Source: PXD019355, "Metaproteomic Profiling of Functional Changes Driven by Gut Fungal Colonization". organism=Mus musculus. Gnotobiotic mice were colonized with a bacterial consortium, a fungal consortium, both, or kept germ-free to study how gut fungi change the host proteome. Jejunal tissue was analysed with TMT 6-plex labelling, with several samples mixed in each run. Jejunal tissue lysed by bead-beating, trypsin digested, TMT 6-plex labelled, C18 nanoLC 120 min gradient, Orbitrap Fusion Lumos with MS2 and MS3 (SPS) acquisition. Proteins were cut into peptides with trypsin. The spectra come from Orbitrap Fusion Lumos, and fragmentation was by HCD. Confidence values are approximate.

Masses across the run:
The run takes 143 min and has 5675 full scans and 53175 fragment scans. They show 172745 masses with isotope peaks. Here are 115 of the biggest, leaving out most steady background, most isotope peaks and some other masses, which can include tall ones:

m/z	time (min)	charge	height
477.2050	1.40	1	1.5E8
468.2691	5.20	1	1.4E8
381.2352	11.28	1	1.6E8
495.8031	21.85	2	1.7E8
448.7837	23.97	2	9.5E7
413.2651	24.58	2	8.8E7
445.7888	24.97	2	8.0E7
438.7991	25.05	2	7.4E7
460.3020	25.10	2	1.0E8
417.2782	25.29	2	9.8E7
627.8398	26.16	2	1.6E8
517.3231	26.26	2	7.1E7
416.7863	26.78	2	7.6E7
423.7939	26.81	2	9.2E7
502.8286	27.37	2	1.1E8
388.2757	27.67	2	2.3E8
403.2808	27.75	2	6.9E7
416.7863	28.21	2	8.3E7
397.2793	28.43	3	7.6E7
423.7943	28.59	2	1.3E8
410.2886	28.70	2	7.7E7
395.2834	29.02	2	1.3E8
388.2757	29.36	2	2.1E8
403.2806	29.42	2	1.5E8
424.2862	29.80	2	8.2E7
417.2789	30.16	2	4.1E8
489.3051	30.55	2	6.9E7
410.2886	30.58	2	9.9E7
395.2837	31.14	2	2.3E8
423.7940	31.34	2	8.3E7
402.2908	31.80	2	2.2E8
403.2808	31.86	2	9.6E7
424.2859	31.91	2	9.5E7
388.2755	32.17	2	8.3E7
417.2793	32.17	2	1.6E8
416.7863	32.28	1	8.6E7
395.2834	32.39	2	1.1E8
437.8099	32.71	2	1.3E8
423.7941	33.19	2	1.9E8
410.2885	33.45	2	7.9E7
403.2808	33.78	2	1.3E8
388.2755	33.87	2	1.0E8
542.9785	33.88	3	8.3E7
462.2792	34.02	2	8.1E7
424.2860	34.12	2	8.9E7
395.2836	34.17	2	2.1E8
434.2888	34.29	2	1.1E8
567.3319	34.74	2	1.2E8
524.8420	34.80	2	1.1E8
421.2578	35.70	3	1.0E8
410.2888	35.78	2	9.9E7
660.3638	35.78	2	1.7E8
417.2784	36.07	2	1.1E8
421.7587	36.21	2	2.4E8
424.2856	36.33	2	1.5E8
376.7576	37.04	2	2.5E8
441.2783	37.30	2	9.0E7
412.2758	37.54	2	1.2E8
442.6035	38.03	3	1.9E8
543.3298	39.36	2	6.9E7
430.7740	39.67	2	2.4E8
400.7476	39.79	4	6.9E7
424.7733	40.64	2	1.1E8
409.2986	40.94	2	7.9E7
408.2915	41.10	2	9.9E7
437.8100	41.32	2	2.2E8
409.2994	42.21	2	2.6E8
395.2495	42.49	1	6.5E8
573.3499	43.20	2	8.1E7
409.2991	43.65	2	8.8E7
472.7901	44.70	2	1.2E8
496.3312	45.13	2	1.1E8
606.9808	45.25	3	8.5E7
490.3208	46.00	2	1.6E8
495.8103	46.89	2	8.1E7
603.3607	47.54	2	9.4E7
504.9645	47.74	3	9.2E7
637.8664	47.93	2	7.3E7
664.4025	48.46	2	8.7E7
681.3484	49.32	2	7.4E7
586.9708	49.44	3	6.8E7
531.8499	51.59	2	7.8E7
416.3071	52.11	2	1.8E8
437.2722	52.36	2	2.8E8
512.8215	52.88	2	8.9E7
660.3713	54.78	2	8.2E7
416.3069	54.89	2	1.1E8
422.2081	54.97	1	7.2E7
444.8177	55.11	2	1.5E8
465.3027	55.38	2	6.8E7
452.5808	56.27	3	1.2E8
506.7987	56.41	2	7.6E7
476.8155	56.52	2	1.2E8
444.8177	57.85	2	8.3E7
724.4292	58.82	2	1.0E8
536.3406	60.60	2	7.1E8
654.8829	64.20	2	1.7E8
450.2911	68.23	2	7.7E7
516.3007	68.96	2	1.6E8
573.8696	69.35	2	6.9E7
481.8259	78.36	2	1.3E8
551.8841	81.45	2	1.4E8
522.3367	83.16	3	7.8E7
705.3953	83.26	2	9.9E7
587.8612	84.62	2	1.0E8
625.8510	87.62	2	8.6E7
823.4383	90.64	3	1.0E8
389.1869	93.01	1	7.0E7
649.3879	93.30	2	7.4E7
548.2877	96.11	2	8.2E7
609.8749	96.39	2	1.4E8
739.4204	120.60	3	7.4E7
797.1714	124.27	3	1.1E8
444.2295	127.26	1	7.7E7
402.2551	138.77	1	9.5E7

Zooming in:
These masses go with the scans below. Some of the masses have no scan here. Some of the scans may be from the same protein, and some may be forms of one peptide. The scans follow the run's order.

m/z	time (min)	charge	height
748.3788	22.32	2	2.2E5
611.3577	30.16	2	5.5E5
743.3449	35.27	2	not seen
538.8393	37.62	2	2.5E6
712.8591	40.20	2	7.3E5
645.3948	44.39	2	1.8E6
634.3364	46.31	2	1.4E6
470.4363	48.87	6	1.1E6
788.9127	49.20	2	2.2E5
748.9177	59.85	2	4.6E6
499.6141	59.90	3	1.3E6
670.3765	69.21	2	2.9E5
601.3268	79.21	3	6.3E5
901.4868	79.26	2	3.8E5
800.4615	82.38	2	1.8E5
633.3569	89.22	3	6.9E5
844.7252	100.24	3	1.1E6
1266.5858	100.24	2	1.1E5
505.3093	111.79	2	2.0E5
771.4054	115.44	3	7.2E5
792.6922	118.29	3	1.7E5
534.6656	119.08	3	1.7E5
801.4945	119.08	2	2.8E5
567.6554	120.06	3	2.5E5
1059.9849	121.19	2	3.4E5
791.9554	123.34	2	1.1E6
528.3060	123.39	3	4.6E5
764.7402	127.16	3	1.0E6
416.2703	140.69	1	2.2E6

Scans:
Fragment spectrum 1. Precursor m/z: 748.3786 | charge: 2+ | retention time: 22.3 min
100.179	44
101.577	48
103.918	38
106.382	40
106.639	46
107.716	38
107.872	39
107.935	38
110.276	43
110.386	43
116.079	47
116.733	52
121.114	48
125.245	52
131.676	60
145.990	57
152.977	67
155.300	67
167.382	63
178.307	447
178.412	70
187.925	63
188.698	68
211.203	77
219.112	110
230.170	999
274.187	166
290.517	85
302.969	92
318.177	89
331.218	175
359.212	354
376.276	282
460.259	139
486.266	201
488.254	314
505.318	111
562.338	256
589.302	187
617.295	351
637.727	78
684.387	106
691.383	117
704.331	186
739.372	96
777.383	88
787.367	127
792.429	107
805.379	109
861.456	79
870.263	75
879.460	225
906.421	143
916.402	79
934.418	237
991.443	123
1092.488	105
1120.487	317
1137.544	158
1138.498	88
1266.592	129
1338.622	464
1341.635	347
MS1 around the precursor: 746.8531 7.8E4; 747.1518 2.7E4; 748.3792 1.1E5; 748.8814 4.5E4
Assignment: [TMT6plex]-EEESTEGEK[TMT6plex] - near certain
Marked peaks: intact tag = 230.170, a1+ = 331.218, b1+ = 359.212, y1+ = 376.276, a2+ = 460.259, b2+ = 488.254, y2+ = 505.318, y3+ = 562.338, a3+ = 589.302, b3+ = 617.295, y4+ = 691.383, b4+ = 704.331, prec-H2O++ = 739.372, a5+ = 777.383, b5-H2O+ = 787.367, y5+ = 792.429, b5+ = 805.379, y6-H2O+ = 861.456, y6+ = 879.460, a6+ = 906.421, b6-H2O+ = 916.402, b6+ = 934.418, b7+ = 991.443, a8+ = 1092.488, b8+ = 1120.487, y8+ = 1137.544

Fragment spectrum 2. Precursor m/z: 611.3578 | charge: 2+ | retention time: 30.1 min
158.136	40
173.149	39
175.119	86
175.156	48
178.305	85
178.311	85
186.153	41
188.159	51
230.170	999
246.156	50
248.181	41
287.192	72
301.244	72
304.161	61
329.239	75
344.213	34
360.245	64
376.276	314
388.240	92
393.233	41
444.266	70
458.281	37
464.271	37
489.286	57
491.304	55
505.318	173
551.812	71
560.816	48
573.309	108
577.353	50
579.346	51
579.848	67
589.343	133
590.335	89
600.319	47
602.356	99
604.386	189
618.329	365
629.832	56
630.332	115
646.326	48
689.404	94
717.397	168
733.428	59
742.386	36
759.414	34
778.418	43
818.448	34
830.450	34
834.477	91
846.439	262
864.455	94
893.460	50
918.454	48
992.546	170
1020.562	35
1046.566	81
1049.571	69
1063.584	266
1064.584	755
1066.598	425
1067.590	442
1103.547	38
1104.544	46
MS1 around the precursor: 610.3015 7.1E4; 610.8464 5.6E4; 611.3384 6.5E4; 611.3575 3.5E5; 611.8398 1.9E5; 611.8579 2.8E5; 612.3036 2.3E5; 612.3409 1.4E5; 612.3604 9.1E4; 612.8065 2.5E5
Assignment: [TMT6plex]-GTTEVEK[TMT6plex] - near certain
Marked peaks: intact tag = 230.170, b1+ = 287.192, a2+ = 360.245, y1+ = 376.276, b2+ = 388.240, b3+ = 489.286, y2+ = 505.318, a4+ = 590.335, b4-H2O+ = 600.319, prec-H2O++ = 602.356, y3+ = 604.386, b4+ = 618.329, a5+ = 689.404, b5+ = 717.397, y4+ = 733.428, a6+ = 818.448, y5+ = 834.477, b6+ = 846.439
Likely co-fragmented peptide: [TMT6plex]-YALQSQQR (2+), giving y1+ = 175.119, b2+ = 464.271, b3+ = 577.353, y5+ = 646.326, y6+ = 759.414, y7+ = 830.450

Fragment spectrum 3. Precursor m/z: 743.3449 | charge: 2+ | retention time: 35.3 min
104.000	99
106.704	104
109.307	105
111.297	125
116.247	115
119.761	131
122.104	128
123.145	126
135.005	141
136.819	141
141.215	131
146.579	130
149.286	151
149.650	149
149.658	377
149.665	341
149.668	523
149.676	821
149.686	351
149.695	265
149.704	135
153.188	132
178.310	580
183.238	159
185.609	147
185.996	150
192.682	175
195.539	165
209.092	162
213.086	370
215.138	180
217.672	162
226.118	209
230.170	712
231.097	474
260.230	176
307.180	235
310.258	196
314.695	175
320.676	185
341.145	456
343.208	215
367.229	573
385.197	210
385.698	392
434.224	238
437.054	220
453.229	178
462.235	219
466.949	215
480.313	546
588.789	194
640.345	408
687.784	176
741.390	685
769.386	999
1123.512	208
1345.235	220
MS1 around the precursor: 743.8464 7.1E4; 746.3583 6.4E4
Assignment: [TMT6plex]-HLC[Carbamidomethyl]EPGADGAET - likely
Marked peaks: int. PGA = 226.118, intact tag = 230.170, y2-H2O+ = 231.097, int. PGAD = 341.145, b1+ = 367.229, b6-H2O++ = 453.229, b6++ = 462.235, b2+ = 480.313, b3+ = 640.345, a4+ = 741.390, b4+ = 769.386

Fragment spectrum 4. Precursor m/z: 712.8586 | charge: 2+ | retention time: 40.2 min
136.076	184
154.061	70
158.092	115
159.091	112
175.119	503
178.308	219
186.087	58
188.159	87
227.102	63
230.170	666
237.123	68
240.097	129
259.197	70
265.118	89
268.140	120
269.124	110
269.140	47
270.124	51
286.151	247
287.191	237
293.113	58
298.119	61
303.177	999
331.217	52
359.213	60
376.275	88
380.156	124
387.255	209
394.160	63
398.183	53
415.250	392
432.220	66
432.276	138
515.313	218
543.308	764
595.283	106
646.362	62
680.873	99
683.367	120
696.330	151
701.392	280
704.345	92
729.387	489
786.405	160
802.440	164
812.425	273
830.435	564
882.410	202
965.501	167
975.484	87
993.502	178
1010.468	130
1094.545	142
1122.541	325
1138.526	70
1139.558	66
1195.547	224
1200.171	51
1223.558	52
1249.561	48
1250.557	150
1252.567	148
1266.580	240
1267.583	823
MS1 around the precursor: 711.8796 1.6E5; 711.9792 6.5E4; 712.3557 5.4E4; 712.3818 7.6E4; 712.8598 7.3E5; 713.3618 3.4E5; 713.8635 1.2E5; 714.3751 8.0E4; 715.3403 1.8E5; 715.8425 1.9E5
Assignment: [TMT6plex]-GQQWTYEQR - near certain
Marked peaks: immonium Y = 136.076, y1-NH3+ = 158.092, immonium W = 159.091, y1+ = 175.119, intact tag = 230.170, int. TY-CO = 237.123, a1+ = 259.197, int. TY = 265.118, y2-NH3+ = 286.151, b1+ = 287.191, int. YE = 293.113, y2+ = 303.177, a2+ = 387.255, int. TYE = 394.160, b2+ = 415.250, y3+ = 432.220, a3+ = 515.313, b3+ = 543.308, y4+ = 595.283, y5+ = 696.330, a4+ = 701.392, prec-NH3++ = 704.345, b4+ = 729.387, a5+ = 802.440, b5-H2O+ = 812.425, b5+ = 830.435, y6+ = 882.410, a6+ = 965.501, b6-H2O+ = 975.484, b6+ = 993.502, y7+ = 1010.468, a7+ = 1094.545, b7+ = 1122.541, y8+ = 1138.526

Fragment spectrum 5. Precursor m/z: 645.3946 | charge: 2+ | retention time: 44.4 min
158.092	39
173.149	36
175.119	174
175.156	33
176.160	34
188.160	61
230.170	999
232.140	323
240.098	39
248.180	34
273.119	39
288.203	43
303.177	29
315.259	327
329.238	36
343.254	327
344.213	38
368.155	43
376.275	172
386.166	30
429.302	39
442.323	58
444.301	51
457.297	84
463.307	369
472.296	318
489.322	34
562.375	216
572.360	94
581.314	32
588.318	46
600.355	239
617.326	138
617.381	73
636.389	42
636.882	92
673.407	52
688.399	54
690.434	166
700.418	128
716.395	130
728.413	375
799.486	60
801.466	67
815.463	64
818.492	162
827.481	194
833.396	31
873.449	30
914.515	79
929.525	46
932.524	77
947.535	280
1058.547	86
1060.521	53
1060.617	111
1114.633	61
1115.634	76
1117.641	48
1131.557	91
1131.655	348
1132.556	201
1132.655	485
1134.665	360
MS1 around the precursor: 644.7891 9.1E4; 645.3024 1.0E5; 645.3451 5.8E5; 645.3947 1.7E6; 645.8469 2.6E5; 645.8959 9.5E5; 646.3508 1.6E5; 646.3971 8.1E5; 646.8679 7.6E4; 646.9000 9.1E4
Assignment: [TMT6plex]-IEQQVSK[TMT6plex] - near certain
Marked peaks: intact tag = 230.170, a1+ = 315.259, b1+ = 343.254, int. EQQ-H2O = 368.155, y1+ = 376.275, int. EQQ = 386.166, a2+ = 444.301, y2+ = 463.307, b2+ = 472.296, y3+ = 562.375, a3+ = 572.360, b3+ = 600.355, prec-H2O++ = 636.389, prec-NH3++ = 636.882, y4-NH3+ = 673.407, y4+ = 690.434, a4+ = 700.418, b4+ = 728.413, a5+ = 799.486, y5-NH3+ = 801.466, y5+ = 818.492, b5+ = 827.481, b6+ = 914.515, y6-H2O+ = 929.525, y6+ = 947.535

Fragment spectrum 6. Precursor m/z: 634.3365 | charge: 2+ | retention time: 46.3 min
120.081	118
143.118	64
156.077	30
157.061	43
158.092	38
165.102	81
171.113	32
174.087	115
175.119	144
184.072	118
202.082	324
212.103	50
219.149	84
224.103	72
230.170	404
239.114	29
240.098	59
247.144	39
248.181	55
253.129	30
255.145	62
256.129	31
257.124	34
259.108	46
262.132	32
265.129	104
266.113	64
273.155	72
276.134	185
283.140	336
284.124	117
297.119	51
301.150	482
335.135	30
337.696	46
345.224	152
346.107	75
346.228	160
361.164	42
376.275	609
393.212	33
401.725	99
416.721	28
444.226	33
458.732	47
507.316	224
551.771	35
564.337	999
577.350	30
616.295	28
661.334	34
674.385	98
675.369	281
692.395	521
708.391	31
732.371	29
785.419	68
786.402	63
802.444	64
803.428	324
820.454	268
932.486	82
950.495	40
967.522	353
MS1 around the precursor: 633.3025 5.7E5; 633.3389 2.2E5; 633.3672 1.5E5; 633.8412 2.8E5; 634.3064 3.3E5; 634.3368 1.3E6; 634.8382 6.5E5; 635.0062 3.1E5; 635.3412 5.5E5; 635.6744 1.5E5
Assignment: NSVFQQGMK[TMT6plex] - near certain
Marked peaks: immonium F = 120.081, a2+ = 174.087, b2-H2O+ = 184.072, b2+ = 202.082, int. VF-CO = 219.149, intact tag = 230.170, int. VF = 247.144, int. QQ = 257.124, a3+ = 273.155, int. FQ = 276.134, b3-H2O+ = 283.140, b3-NH3+ = 284.124, b3+ = 301.150, y1+ = 376.275, y2+ = 507.316, y3+ = 564.337, y4-H2O+ = 674.385, y4-NH3+ = 675.369, y4+ = 692.395, y5-NH3+ = 803.428, y5+ = 820.454, y6-NH3+ = 950.495, y6+ = 967.522

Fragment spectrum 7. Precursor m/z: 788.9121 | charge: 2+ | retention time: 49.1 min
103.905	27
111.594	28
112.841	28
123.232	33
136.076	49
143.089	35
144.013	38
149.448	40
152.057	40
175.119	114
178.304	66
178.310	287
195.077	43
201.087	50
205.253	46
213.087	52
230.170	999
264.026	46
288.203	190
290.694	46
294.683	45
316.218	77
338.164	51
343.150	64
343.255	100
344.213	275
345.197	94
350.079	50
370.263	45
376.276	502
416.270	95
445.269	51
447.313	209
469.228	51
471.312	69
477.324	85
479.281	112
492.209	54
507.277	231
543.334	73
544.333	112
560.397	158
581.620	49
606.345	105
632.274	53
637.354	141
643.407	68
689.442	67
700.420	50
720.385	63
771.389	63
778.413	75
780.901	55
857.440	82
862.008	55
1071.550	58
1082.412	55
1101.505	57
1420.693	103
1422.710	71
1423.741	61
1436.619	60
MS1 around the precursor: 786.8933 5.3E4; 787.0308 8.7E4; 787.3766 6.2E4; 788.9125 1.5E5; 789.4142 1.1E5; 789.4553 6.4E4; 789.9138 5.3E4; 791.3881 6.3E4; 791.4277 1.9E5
Assignment: [TMT6plex]-NYVNGYC[Carbamidomethyl]TK[TMT6plex] - near certain
Marked peaks: immonium Y = 136.076, intact tag = 230.170, a1+ = 316.218, b1+ = 344.213, y1+ = 376.276, y2+ = 477.324, a2+ = 479.281, b2+ = 507.277, b3+ = 606.345, y3+ = 637.354, b4+ = 720.385, y5+ = 857.440

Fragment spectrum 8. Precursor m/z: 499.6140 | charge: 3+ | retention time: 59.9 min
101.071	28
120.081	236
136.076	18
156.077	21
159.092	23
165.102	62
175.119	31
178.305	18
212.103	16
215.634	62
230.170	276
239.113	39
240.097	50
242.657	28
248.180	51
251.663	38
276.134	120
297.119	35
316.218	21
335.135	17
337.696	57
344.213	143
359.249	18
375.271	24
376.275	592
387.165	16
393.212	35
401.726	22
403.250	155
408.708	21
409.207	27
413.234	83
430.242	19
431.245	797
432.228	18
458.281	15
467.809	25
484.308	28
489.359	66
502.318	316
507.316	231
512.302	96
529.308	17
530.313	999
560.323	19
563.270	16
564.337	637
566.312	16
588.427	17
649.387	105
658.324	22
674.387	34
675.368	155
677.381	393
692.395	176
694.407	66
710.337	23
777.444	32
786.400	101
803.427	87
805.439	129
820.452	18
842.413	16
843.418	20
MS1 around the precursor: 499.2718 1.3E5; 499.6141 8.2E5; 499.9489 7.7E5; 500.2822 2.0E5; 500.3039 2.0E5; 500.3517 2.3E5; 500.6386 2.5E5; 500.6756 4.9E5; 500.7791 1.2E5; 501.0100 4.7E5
Compared with scan 6, the neutral mass is about 229.16 Da heavier. The peaks in common include that scan's y1+, y2+, y3+, y4+ and y5+. Moved by the same mass: that scan's b2+ to 431.245, b3+ to 530.313.
Assignment: [TMT6plex]-NSVFQQGMK[TMT6plex] - near certain
Marked peaks: immonium Q = 101.071, immonium F = 120.081, intact tag = 230.170, int. FQ = 276.134, a1+ = 316.218, b1+ = 344.213, y1-NH3+ = 359.249, y1+ = 376.275, a2+ = 403.250, b2-H2O+ = 413.234, b2+ = 431.245, a3+ = 502.318, y2+ = 507.316, b3-H2O+ = 512.302, b3+ = 530.313, y3+ = 564.337, a4+ = 649.387, y4-H2O+ = 674.387, y4-NH3+ = 675.368, b4+ = 677.381, y4+ = 692.395, a5+ = 777.444, y5-NH3+ = 803.427, b5+ = 805.439, y5+ = 820.452

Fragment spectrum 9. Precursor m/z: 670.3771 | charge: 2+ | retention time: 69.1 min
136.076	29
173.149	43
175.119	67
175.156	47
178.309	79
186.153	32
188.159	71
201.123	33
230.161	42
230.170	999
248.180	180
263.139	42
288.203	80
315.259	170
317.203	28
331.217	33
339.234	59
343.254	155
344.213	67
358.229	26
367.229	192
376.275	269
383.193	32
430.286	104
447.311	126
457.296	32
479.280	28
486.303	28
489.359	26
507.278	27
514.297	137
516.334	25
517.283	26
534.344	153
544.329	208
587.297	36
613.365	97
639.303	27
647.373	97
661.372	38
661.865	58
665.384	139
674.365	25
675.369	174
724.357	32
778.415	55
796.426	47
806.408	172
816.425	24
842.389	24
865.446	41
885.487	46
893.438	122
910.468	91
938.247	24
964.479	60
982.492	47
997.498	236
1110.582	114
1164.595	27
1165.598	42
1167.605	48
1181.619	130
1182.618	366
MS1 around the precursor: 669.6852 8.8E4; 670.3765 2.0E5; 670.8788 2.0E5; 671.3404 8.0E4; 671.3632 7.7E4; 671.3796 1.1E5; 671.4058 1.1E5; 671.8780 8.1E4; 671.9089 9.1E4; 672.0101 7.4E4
Assignment: [TMT6plex]-LSNMMSAK[TMT6plex] - near certain
Marked peaks: intact tag = 230.170, a1+ = 315.259, b1+ = 343.254, y1+ = 376.275, b2+ = 430.286, y2+ = 447.311, a3+ = 516.334, y3+ = 534.344, b3+ = 544.329, y4-H2O+ = 647.373, prec-H2O++ = 661.372, prec-NH3++ = 661.865, y4+ = 665.384, b4+ = 675.369, y5-H2O+ = 778.415, y5+ = 796.426, b5+ = 806.408, a6+ = 865.446, b6+ = 893.438, y6+ = 910.468, b7+ = 964.479, y7+ = 997.498

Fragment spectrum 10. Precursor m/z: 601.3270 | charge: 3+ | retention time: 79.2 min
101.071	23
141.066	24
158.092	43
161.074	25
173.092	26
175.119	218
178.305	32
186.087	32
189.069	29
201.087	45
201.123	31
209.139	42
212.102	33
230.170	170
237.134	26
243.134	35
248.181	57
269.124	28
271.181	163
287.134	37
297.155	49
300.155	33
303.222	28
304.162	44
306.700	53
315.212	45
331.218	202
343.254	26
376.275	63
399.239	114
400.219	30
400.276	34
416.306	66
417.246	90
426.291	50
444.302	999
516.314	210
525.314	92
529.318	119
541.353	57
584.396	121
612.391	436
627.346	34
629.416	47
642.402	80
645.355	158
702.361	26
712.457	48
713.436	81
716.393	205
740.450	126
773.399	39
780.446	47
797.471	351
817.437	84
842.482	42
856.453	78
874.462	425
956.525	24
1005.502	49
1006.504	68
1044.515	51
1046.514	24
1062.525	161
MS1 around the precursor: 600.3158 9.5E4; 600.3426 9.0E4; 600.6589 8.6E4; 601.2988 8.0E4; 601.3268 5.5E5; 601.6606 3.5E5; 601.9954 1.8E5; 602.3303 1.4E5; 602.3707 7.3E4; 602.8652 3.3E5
Assignment: [TMT6plex]-TLPAQGMGTAEVLER - near certain
Marked peaks: immonium Q = 101.071, y1-NH3+ = 158.092, int. GM-CO = 161.074, int. TA = 173.092, y1+ = 175.119, int. QG = 186.087, int. GM = 189.069, int. AE = 201.087, intact tag = 230.170, int. LE = 243.134, y2-NH3+ = 287.134, int. PAQ = 297.155, int. AEV = 300.155, a1+ = 303.222, y2+ = 304.162, b1+ = 331.218, y3-H2O+ = 399.239, y3-NH3+ = 400.219, a2+ = 416.306, y3+ = 417.246, b2-H2O+ = 426.291, b2+ = 444.302, y4+ = 516.314, b3+ = 541.353, a4+ = 584.396, b4+ = 612.391, y5-H2O+ = 627.346, y5+ = 645.355, a5+ = 712.457, y6+ = 716.393, b5+ = 740.450, b6-NH3+ = 780.446, b6+ = 797.471, y7+ = 817.437, y8-H2O+ = 856.453, y8+ = 874.462, y9+ = 1005.502, y10-H2O+ = 1044.515, y10+ = 1062.525

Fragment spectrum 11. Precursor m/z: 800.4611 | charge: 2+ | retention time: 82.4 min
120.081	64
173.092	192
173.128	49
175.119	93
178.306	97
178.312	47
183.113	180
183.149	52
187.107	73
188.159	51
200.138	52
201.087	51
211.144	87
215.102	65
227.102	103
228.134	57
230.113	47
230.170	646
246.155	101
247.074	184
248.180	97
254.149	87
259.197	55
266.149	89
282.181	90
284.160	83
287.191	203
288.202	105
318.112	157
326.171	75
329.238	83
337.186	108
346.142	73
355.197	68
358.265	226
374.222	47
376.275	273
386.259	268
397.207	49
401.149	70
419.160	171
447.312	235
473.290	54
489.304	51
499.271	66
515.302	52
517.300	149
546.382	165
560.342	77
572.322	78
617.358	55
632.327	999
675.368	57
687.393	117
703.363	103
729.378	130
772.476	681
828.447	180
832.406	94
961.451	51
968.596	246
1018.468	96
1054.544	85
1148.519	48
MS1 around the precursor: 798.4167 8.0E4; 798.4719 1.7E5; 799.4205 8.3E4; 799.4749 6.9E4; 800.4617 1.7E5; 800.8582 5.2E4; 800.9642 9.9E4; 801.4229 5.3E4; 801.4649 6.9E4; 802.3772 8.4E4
Assignment: [TMT6plex]-GVMDPVPEVAK[TMT6plex] - near certain
Marked peaks: int. PE = 227.102, intact tag = 230.170, int. MD = 247.074, a1+ = 259.197, b1+ = 287.191, int. VPE = 326.171, int. VMD = 346.142, a2+ = 358.265, y1+ = 376.275, b2+ = 386.259, int. PEVA = 397.207, y2+ = 447.312, a3+ = 489.304, b3+ = 517.300, y3+ = 546.382, b4+ = 632.327, b5+ = 729.378, y5+ = 772.476, b6+ = 828.447, y7+ = 968.596, b8+ = 1054.544

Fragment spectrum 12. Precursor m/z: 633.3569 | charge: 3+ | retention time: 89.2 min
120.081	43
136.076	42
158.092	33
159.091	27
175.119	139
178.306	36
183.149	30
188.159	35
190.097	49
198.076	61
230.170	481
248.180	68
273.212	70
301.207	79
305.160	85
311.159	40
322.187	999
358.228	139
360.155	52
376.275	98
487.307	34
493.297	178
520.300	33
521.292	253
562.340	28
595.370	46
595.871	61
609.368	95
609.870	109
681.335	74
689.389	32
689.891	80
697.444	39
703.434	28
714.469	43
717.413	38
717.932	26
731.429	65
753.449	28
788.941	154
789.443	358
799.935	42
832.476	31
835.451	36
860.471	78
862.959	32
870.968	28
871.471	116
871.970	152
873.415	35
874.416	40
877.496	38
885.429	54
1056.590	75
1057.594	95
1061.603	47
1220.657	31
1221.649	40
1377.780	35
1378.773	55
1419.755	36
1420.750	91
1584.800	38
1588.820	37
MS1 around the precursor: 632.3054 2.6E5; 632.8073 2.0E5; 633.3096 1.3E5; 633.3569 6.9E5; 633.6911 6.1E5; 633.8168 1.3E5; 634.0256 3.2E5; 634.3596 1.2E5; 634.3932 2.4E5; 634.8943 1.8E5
Assignment: [TMT6plex]-AGYPLEK[TMT6plex]PFDFR - near certain
Marked peaks: immonium F = 120.081, immonium Y = 136.076, y1-NH3+ = 158.092, y1+ = 175.119, intact tag = 230.170, a1+ = 273.212, b1+ = 301.207, y2-NH3+ = 305.160, y2+ = 322.187, b2+ = 358.228, int. PFD = 360.155, int. EK[TMT6plex] = 487.307, a3+ = 493.297, b3+ = 521.292, b7++ = 609.368, b7++ 13C = 609.870, y5+ = 681.335, y9++ = 689.389, int. PLEK[TMT6plex] = 697.444, a5+ = 703.434, int. K[TMT6plex]PFD = 717.413, b5+ = 731.429, b10++ = 788.941, a6+ = 832.476, b6+ = 860.471, y9+ = 1377.780, y9+ 13C = 1378.773

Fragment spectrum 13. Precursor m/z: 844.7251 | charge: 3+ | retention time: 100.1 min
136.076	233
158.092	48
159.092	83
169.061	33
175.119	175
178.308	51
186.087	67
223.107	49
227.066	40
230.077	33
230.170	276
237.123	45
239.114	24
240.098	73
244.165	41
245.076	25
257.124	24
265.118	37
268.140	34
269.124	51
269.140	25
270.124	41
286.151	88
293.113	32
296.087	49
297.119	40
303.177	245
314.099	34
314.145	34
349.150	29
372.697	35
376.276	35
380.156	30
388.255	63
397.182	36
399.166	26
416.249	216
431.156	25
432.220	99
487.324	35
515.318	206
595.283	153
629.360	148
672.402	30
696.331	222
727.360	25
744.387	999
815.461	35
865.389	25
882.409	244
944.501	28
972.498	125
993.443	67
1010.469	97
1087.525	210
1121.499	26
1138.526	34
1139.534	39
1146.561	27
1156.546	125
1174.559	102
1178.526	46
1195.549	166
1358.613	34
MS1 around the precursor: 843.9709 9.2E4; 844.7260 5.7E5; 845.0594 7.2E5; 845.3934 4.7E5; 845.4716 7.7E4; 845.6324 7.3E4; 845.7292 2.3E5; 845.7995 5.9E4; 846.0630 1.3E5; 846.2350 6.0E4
Against scan 4, this peptide measures about 1107.45 Da heavier. Shared peaks include scan 4's y1+, y2+, y3+, y4+, y5+, y6+, y7+ and y8+.
Assignment: [TMT6plex]-WVNDVEDSYGQQWTYEQR - near certain
Marked peaks: immonium Y = 136.076, y1-NH3+ = 158.092, immonium W = 159.092, y1+ = 175.119, int. GQ = 186.087, int. ED-H2O = 227.066, int. ND = 230.077, intact tag = 230.170, int. TY-CO = 237.123, int. ED = 245.076, int. QQ = 257.124, int. TY = 265.118, y2-NH3+ = 286.151, int. YE = 293.113, y2+ = 303.177, int. GQQ = 314.145, int. YGQ = 349.150, a1+ = 388.255, b1+ = 416.249, y3+ = 432.220, a2+ = 487.324, b2+ = 515.318, y4+ = 595.283, b3+ = 629.360, y5+ = 696.331, b4-NH3+ = 727.360, b4+ = 744.387, y6-NH3+ = 865.389, y6+ = 882.409, a6+ = 944.501, b6+ = 972.498, y7-NH3+ = 993.443, y7+ = 1010.469, b7+ = 1087.525, y8-NH3+ = 1121.499, y8+ = 1138.526, y8+ 13C = 1139.534, a8+ = 1146.561, b8-H2O+ = 1156.546, b8+ = 1174.559, y9-NH3+ = 1178.526, y9+ = 1195.549, y10+ = 1358.613

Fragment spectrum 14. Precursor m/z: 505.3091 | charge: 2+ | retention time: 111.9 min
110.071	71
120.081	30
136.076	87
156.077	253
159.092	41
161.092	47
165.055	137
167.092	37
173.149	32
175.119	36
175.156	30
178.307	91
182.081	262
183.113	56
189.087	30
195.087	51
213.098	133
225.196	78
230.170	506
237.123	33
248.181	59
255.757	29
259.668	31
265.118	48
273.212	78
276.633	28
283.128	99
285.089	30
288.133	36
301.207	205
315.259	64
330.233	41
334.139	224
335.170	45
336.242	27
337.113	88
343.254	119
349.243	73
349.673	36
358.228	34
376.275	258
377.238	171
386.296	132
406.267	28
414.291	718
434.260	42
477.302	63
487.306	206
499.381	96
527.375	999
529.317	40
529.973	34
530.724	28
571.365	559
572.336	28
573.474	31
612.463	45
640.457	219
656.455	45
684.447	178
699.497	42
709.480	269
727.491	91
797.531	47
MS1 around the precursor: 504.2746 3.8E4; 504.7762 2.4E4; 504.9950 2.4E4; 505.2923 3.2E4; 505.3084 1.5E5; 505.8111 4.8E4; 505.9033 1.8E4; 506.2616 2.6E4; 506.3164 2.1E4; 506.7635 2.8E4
Assignment: [TMT6plex]-ALLLSTY - near certain
Marked peaks: immonium Y = 136.076, int. ST-CO = 161.092, y1+ = 182.081, int. ST = 189.087, intact tag = 230.170, y2-H2O+ = 265.118, a1+ = 273.212, y2+ = 283.128, b1+ = 301.207, a2+ = 386.296, b2+ = 414.291, a3+ = 499.381, b3+ = 527.375, a4+ = 612.463, b4+ = 640.457, a5+ = 699.497, b5-H2O+ = 709.480, b5+ = 727.491

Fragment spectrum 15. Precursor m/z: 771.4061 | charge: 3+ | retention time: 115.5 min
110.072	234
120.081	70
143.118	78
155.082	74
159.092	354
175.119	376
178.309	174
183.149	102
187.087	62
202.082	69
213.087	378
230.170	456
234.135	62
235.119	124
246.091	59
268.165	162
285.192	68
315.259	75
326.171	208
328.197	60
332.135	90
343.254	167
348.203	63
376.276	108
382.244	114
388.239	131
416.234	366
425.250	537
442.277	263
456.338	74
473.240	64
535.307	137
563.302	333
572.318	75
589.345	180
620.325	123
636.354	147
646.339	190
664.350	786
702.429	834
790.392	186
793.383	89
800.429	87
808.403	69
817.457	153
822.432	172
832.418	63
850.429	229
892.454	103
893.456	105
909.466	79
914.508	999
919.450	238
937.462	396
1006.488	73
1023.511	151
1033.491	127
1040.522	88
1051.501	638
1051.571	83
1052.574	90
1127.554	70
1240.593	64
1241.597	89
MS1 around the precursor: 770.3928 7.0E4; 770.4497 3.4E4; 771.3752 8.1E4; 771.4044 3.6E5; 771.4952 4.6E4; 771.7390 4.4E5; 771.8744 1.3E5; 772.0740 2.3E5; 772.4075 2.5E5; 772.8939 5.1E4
Assignment: [TMT6plex]-GEFTWSNPLHPDIFPGLR - near certain
Marked peaks: immonium H = 110.072, immonium F = 120.081, int. PG = 155.082, immonium W = 159.092, y1+ = 175.119, int. SN = 202.082, int. PD = 213.087, intact tag = 230.170, int. HP = 235.119, int. PGL = 268.165, int. PDI = 326.171, y3-NH3+ = 328.197, int. PLH = 348.203, a2+ = 388.239, b2+ = 416.234, y4-NH3+ = 425.250, y4+ = 442.277, int. PDIF = 473.240, a3+ = 535.307, b3+ = 563.302, y5-NH3+ = 572.318, y5+ = 589.345, a4+ = 636.354, b4-H2O+ = 646.339, b4+ = 664.350, y6+ = 702.429, y7-NH3+ = 800.429, y7+ = 817.457, a5+ = 822.432, b5-H2O+ = 832.418, b5+ = 850.429, a6+ = 909.466, y8+ = 914.508, b6-H2O+ = 919.450, b6+ = 937.462, a7+ = 1023.511, b7-H2O+ = 1033.491, b7+ = 1051.501, y9+ = 1051.571, y9+ 13C = 1052.574

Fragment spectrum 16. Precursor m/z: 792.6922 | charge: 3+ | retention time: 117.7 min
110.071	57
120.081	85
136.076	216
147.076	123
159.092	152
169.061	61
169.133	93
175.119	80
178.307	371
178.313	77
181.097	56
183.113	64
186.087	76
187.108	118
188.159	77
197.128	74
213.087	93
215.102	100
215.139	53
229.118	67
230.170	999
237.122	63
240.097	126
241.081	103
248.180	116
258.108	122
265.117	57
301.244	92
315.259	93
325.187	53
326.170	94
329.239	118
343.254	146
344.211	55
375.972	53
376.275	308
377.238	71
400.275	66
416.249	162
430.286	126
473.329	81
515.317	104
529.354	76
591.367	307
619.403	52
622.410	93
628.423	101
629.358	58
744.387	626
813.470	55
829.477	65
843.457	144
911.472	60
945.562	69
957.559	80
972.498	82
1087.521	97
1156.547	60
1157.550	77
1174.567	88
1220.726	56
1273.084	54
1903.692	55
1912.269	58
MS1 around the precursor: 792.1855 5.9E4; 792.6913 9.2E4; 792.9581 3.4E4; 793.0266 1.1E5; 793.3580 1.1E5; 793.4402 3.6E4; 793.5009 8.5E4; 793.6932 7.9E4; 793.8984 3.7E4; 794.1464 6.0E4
Against scan 13, the neutral mass is about 156.10 Da lighter. The peaks in common include scan 13's b1+, b2+, b3+, b4+, b6+, b7+ and b8+. Moved by the same mass: scan 13's y2+ to 147.076 (y1+ here).
Assignment: [TMT6plex]-WVNDVEDSYGQQWTYEQ - near certain
Marked peaks: immonium Y = 136.076, y1+ = 147.076, immonium W = 159.092, intact tag = 230.170, y2-H2O+ = 258.108, b1+ = 416.249, b2+ = 515.317, b3+ = 629.358, b4+ = 744.387, b5+ = 843.457, b6+ = 972.498, b7+ = 1087.521, b8-H2O+ = 1156.547, b8-H2O+ 13C = 1157.550, b8+ = 1174.567

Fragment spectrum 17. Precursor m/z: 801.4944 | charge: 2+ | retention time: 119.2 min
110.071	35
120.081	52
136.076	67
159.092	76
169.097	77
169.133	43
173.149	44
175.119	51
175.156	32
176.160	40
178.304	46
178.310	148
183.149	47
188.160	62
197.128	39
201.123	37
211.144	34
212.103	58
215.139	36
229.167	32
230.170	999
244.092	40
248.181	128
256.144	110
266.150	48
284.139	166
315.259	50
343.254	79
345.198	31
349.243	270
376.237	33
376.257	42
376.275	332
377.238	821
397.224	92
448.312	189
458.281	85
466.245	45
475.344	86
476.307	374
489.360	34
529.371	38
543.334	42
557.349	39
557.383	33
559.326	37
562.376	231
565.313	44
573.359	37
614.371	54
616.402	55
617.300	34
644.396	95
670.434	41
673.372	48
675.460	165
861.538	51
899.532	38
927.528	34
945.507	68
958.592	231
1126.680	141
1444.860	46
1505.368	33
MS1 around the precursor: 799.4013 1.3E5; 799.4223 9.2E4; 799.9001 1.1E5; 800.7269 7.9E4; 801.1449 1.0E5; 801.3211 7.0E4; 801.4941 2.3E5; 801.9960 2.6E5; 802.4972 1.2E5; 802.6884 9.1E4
Assignment: [TMT6plex]-FVPAPWLSVK[TMT6plex] - near certain
Marked peaks: immonium F = 120.081, immonium W = 159.092, int. PA = 169.097, int. VP-CO = 169.133, int. VP = 197.128, int. LS = 201.123, intact tag = 230.170, int. PW-CO = 256.144, int. PAP = 266.150, int. PW = 284.139, a1+ = 349.243, y1+ = 376.275, b1+ = 377.238, int. PWL = 397.224, a2+ = 448.312, y2+ = 475.344, b2+ = 476.307, y3+ = 562.376, int. PAPWL = 565.313, b3+ = 573.359, a4+ = 616.402, b4+ = 644.396, y4+ = 675.460, y5+ = 861.538, a6+ = 899.532, b6+ = 927.528, y6+ = 958.592, y8+ = 1126.680

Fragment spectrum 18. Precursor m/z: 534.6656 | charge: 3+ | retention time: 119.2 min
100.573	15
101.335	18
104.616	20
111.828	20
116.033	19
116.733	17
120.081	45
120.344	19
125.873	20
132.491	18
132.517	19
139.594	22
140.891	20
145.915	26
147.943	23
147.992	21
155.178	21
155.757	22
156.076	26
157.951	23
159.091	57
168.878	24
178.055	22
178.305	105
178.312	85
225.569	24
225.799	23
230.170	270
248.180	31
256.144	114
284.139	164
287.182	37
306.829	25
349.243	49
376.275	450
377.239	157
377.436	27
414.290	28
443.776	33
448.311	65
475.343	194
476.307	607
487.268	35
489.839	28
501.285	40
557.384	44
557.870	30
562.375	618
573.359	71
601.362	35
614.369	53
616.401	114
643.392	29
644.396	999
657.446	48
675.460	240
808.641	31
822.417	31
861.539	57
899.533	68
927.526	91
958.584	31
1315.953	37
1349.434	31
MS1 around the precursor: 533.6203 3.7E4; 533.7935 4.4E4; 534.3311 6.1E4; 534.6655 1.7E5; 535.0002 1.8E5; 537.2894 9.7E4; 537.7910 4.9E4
The same neutral mass as scan 17, at another charge and at about the same time. Shared peaks include that scan's b4+, b6+, y1+, y2+, y3+, y4+, y5+ and y6+.
Assignment: [TMT6plex]-FVPAPWLSVK[TMT6plex] - near certain
Marked peaks: immonium F = 120.081, immonium W = 159.091, intact tag = 230.170, int. PW-CO = 256.144, int. PW = 284.139, a1+ = 349.243, y1+ = 376.275, b1+ = 377.239, a2+ = 448.311, y2+ = 475.343, b2+ = 476.307, y3+ = 562.375, b3+ = 573.359, a4+ = 616.401, b4+ = 644.396, y4-H2O+ = 657.446, y4+ = 675.460, y5+ = 861.539, a6+ = 899.533, b6+ = 927.526, y6+ = 958.584

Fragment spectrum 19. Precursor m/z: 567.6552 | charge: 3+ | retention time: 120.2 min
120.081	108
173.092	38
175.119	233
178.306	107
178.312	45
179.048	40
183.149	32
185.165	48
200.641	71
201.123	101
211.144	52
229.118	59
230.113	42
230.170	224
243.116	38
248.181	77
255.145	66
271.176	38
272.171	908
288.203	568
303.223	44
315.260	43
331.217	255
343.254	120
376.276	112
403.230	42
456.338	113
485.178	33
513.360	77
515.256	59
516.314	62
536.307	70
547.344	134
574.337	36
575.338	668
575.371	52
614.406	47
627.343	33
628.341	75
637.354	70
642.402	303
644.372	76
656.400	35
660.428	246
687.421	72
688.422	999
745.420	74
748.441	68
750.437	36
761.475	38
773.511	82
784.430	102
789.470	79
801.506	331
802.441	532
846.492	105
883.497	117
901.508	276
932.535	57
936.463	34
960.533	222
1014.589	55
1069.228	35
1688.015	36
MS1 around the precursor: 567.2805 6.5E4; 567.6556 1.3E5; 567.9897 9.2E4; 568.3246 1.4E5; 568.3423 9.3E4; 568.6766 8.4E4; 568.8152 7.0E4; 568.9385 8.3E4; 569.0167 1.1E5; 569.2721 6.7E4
Assignment: [TMT6plex]-ILGEFGNLIAGDPR - near certain
Marked peaks: immonium F = 120.081, y1+ = 175.119, intact tag = 230.170, y2-NH3+ = 255.145, y2+ = 272.171, a1+ = 315.260, b1+ = 343.254, b2+ = 456.338, b3+ = 513.360, y5+ = 515.256, a4+ = 614.406, y6+ = 628.341, b4+ = 642.402, a5+ = 761.475, b5+ = 789.470, b6+ = 846.492, a7+ = 932.535, b7+ = 960.533

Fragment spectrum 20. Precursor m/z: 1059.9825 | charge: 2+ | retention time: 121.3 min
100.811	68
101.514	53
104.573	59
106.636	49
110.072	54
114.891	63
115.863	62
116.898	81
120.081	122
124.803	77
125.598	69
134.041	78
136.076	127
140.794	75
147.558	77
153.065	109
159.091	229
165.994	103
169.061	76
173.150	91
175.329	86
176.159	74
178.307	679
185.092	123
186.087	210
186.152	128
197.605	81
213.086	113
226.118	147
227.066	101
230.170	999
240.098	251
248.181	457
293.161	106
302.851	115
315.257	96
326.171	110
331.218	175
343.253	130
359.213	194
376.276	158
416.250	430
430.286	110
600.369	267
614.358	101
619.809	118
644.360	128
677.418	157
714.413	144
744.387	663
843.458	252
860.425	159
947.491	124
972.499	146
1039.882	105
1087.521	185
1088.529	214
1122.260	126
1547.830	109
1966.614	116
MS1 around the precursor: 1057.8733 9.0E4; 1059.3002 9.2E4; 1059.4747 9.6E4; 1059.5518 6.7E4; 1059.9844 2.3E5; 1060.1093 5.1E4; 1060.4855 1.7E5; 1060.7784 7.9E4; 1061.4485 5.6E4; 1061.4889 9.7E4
Relative to scan 16, the neutral mass is about 257.10 Da lighter. Shared peaks include that scan's b1+, b4+, b5+, b6+ and b7+.
Assignment: [TMT6plex]-WVNDVEDSYGQQWTY - likely
Marked peaks: immonium Y = 136.076, immonium W = 159.091, intact tag = 230.170, b1+ = 416.250, b4+ = 744.387, b5+ = 843.458, b6+ = 972.499, b7+ = 1087.521, b7+ 13C = 1088.529

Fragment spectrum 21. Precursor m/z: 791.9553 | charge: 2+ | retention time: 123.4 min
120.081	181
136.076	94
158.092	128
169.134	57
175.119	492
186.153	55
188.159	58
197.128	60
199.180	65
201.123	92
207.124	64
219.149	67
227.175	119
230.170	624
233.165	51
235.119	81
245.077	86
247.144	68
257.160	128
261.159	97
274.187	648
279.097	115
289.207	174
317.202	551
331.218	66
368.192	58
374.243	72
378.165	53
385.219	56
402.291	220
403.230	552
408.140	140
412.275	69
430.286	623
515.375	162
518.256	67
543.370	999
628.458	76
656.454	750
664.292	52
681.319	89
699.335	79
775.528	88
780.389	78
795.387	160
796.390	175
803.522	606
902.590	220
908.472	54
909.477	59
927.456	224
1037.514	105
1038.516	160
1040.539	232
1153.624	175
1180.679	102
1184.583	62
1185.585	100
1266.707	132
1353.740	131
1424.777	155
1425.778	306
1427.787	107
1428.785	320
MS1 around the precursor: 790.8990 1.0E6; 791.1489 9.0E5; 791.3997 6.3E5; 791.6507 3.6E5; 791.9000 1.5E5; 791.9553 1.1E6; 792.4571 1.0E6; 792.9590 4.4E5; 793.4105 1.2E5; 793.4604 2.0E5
Assignment: [TMT6plex]-SLLIFVYDEVR - near certain
Marked peaks: immonium F = 120.081, immonium Y = 136.076, y1-NH3+ = 158.092, y1+ = 175.119, int. LL-CO = 199.180, int. FV-CO = 219.149, int. LL = 227.175, intact tag = 230.170, int. IF-CO = 233.165, int. DE = 245.077, int. FV = 247.144, y2-NH3+ = 257.160, int. IF = 261.159, y2+ = 274.187, int. YD = 279.097, a1+ = 289.207, b1+ = 317.202, int. LIF = 374.243, int. VYD = 378.165, y3-H2O+ = 385.219, a2+ = 402.291, y3+ = 403.230, int. YDE = 408.140, b2-H2O+ = 412.275, b2+ = 430.286, a3+ = 515.375, y4+ = 518.256, b3+ = 543.370, a4+ = 628.458, b4+ = 656.454, y5-NH3+ = 664.292, y5+ = 681.319, a5+ = 775.528, y6+ = 780.389, b5+ = 803.522, b6+ = 902.590, y7+ = 927.456, y8+ = 1040.539, y9+ = 1153.624, b8+ = 1180.679, y10+ = 1266.707

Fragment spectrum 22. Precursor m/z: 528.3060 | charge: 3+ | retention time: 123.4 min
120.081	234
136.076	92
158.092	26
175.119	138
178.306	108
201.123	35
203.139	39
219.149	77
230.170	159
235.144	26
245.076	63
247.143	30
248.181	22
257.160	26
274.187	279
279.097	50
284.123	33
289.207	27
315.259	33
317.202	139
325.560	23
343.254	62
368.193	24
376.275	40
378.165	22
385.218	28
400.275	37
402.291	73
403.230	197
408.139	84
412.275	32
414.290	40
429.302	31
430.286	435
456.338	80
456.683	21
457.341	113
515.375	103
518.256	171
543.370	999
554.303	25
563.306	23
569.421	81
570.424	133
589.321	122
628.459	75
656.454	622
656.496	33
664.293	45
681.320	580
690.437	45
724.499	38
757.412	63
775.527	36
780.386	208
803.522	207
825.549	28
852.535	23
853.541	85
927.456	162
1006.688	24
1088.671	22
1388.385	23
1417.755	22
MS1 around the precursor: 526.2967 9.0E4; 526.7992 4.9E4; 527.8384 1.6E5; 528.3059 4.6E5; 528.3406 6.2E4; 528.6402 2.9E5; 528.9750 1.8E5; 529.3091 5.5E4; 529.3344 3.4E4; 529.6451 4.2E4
Same neutral mass as scan 21, in a different charge state and at about the same time. The peaks in common include that scan's b5+, y1+, y2+, y3+, y4+, y5+, y6+ and y7+.
Assignment: [TMT6plex]-SLLIFVYDEVR - near certain
Marked peaks: immonium F = 120.081, immonium Y = 136.076, y1-NH3+ = 158.092, y1+ = 175.119, int. FV-CO = 219.149, intact tag = 230.170, int. DE = 245.076, int. FV = 247.143, y2-NH3+ = 257.160, y2+ = 274.187, int. YD = 279.097, a1+ = 289.207, b1+ = 317.202, int. VYD = 378.165, y3-H2O+ = 385.218, a2+ = 402.291, y3+ = 403.230, int. YDE = 408.139, b2-H2O+ = 412.275, b2+ = 430.286, a3+ = 515.375, y4+ = 518.256, b3+ = 543.370, a4+ = 628.459, b4+ = 656.454, y5-NH3+ = 664.293, y5+ = 681.320, a5+ = 775.527, y6+ = 780.386, b5+ = 803.522, y7+ = 927.456

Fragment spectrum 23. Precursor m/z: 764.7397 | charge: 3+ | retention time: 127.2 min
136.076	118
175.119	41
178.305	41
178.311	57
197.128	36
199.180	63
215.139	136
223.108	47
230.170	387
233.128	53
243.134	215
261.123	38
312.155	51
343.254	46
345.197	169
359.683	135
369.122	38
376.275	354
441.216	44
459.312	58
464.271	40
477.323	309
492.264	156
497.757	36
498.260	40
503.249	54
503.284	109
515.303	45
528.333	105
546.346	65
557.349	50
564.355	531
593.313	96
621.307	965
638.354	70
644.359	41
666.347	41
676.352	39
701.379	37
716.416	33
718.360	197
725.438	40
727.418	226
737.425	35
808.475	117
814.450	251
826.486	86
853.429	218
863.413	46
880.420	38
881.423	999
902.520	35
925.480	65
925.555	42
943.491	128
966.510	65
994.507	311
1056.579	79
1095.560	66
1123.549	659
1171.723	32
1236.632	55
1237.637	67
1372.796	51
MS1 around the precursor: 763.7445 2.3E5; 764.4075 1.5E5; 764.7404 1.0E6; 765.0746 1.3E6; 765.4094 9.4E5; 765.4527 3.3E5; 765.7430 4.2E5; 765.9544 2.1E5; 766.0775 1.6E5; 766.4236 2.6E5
Assignment: [TMT6plex]-DFEPYLEILESYSTK[TMT6plex] - near certain
Marked peaks: immonium Y = 136.076, int. LE-CO = 215.139, intact tag = 230.170, int. PY-CO = 233.128, int. LE = 243.134, int. PY = 261.123, b1+ = 345.197, y1+ = 376.275, y2-H2O+ = 459.312, a2+ = 464.271, y2+ = 477.323, b2+ = 492.264, int. EPYL = 503.249, y3-H2O+ = 546.346, y3+ = 564.355, a3+ = 593.313, b3+ = 621.307, b4+ = 718.360, y4+ = 727.418, y5+ = 814.450, a5+ = 853.429, b5-H2O+ = 863.413, b5+ = 881.423, y6-H2O+ = 925.480, y6+ = 943.491, a6+ = 966.510, b6+ = 994.507, y7+ = 1056.579, a7+ = 1095.560, b7+ = 1123.549, b8+ = 1236.632, b8+ 13C = 1237.637

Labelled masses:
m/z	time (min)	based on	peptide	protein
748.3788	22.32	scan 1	[TMT6plex]-EEESTEGEK[TMT6plex]	Chd4
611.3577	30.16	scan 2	[TMT6plex]-GTTEVEK[TMT6plex]	Chd4
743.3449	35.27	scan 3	[TMT6plex]-HLC[Carbamidomethyl]EPGADGAET (uncertain)	Chd4 (or a close relative), if the peptide is right
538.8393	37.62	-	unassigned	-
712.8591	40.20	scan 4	[TMT6plex]-GQQWTYEQR	Atp1a1 (or a close relative)
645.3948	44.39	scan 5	[TMT6plex]-IEQQVSK[TMT6plex]	Sgpl1
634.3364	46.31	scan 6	NSVFQQGMK[TMT6plex]	Atp1a1 (or a close relative)
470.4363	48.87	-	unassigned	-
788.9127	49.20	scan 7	[TMT6plex]-NYVNGYC[Carbamidomethyl]TK[TMT6plex]	Sgpl1
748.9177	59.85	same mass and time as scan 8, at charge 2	[TMT6plex]-NSVFQQGMK[TMT6plex]	Atp1a1 (or a close relative)
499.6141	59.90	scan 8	[TMT6plex]-NSVFQQGMK[TMT6plex]	Atp1a1 (or a close relative)
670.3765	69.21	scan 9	[TMT6plex]-LSNMMSAK[TMT6plex]	Sgpl1
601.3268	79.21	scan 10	[TMT6plex]-TLPAQGMGTAEVLER	Sgpl1
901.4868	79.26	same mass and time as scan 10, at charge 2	[TMT6plex]-TLPAQGMGTAEVLER	Sgpl1
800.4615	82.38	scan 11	[TMT6plex]-GVMDPVPEVAK[TMT6plex]	Sgpl1
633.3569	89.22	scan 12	[TMT6plex]-AGYPLEK[TMT6plex]PFDFR	Sgpl1
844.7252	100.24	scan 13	[TMT6plex]-WVNDVEDSYGQQWTYEQR	Atp1a1
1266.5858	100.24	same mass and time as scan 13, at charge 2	[TMT6plex]-WVNDVEDSYGQQWTYEQR	Atp1a1
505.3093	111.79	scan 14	[TMT6plex]-ALLLSTY	Ap2a2 (or a close relative)
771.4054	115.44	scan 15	[TMT6plex]-GEFTWSNPLHPDIFPGLR	Sgpl1
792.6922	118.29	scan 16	[TMT6plex]-WVNDVEDSYGQQWTYEQ	Atp1a1
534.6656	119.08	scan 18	[TMT6plex]-FVPAPWLSVK[TMT6plex]	Ap2a2 (or a close relative)
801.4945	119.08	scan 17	[TMT6plex]-FVPAPWLSVK[TMT6plex]	Ap2a2 (or a close relative)
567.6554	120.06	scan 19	[TMT6plex]-ILGEFGNLIAGDPR	Ap2a2 (or a close relative)
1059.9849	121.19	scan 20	[TMT6plex]-WVNDVEDSYGQQWTY (uncertain)	Atp1a1, if the peptide is right
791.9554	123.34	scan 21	[TMT6plex]-SLLIFVYDEVR	Atp1a1
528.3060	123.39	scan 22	[TMT6plex]-SLLIFVYDEVR	Atp1a1
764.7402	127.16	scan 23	[TMT6plex]-DFEPYLEILESYSTK[TMT6plex]	Sgpl1
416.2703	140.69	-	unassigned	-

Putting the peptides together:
- Scans 1 and 2: 2 peptides of Chromodomain-helicase-DNA-binding protein 4 (Chd4, Q6PDQ2). These scans cover residues 1566-1574 and 1640-1646 of its 1915 residues. Scan 3 may belong here too.
- Scans 4, 6, 8, 13, 16, 21 and 22: 5 peptides of Sodium/potassium-transporting ATPase subunit alpha-1 (Atp1a1, Q8VDN2). These scans cover residues 894-911, 942-950 and 995-1005 of its 1023 residues. 2 of the peptides could also come from a close relative. Scan 20 may belong here too.
- Scans 5, 7, 9, 10, 11, 12, 15 and 23: 8 peptides of Sphingosine-1-phosphate lyase 1 (Sgpl1, Q8R0X7). These scans cover residues 11-25, 28-36, 88-94, 115-129, 165-182, 293-303, 329-340 and 463-470 of its 568 residues.
- Scans 14, 17, 18 and 19: 3 peptides of AP-2 complex subunit alpha-2 (Ap2a2, P17427). These scans cover residues 251-260, 502-515 and 538-544 of its 938 residues. Each could also come from a close relative.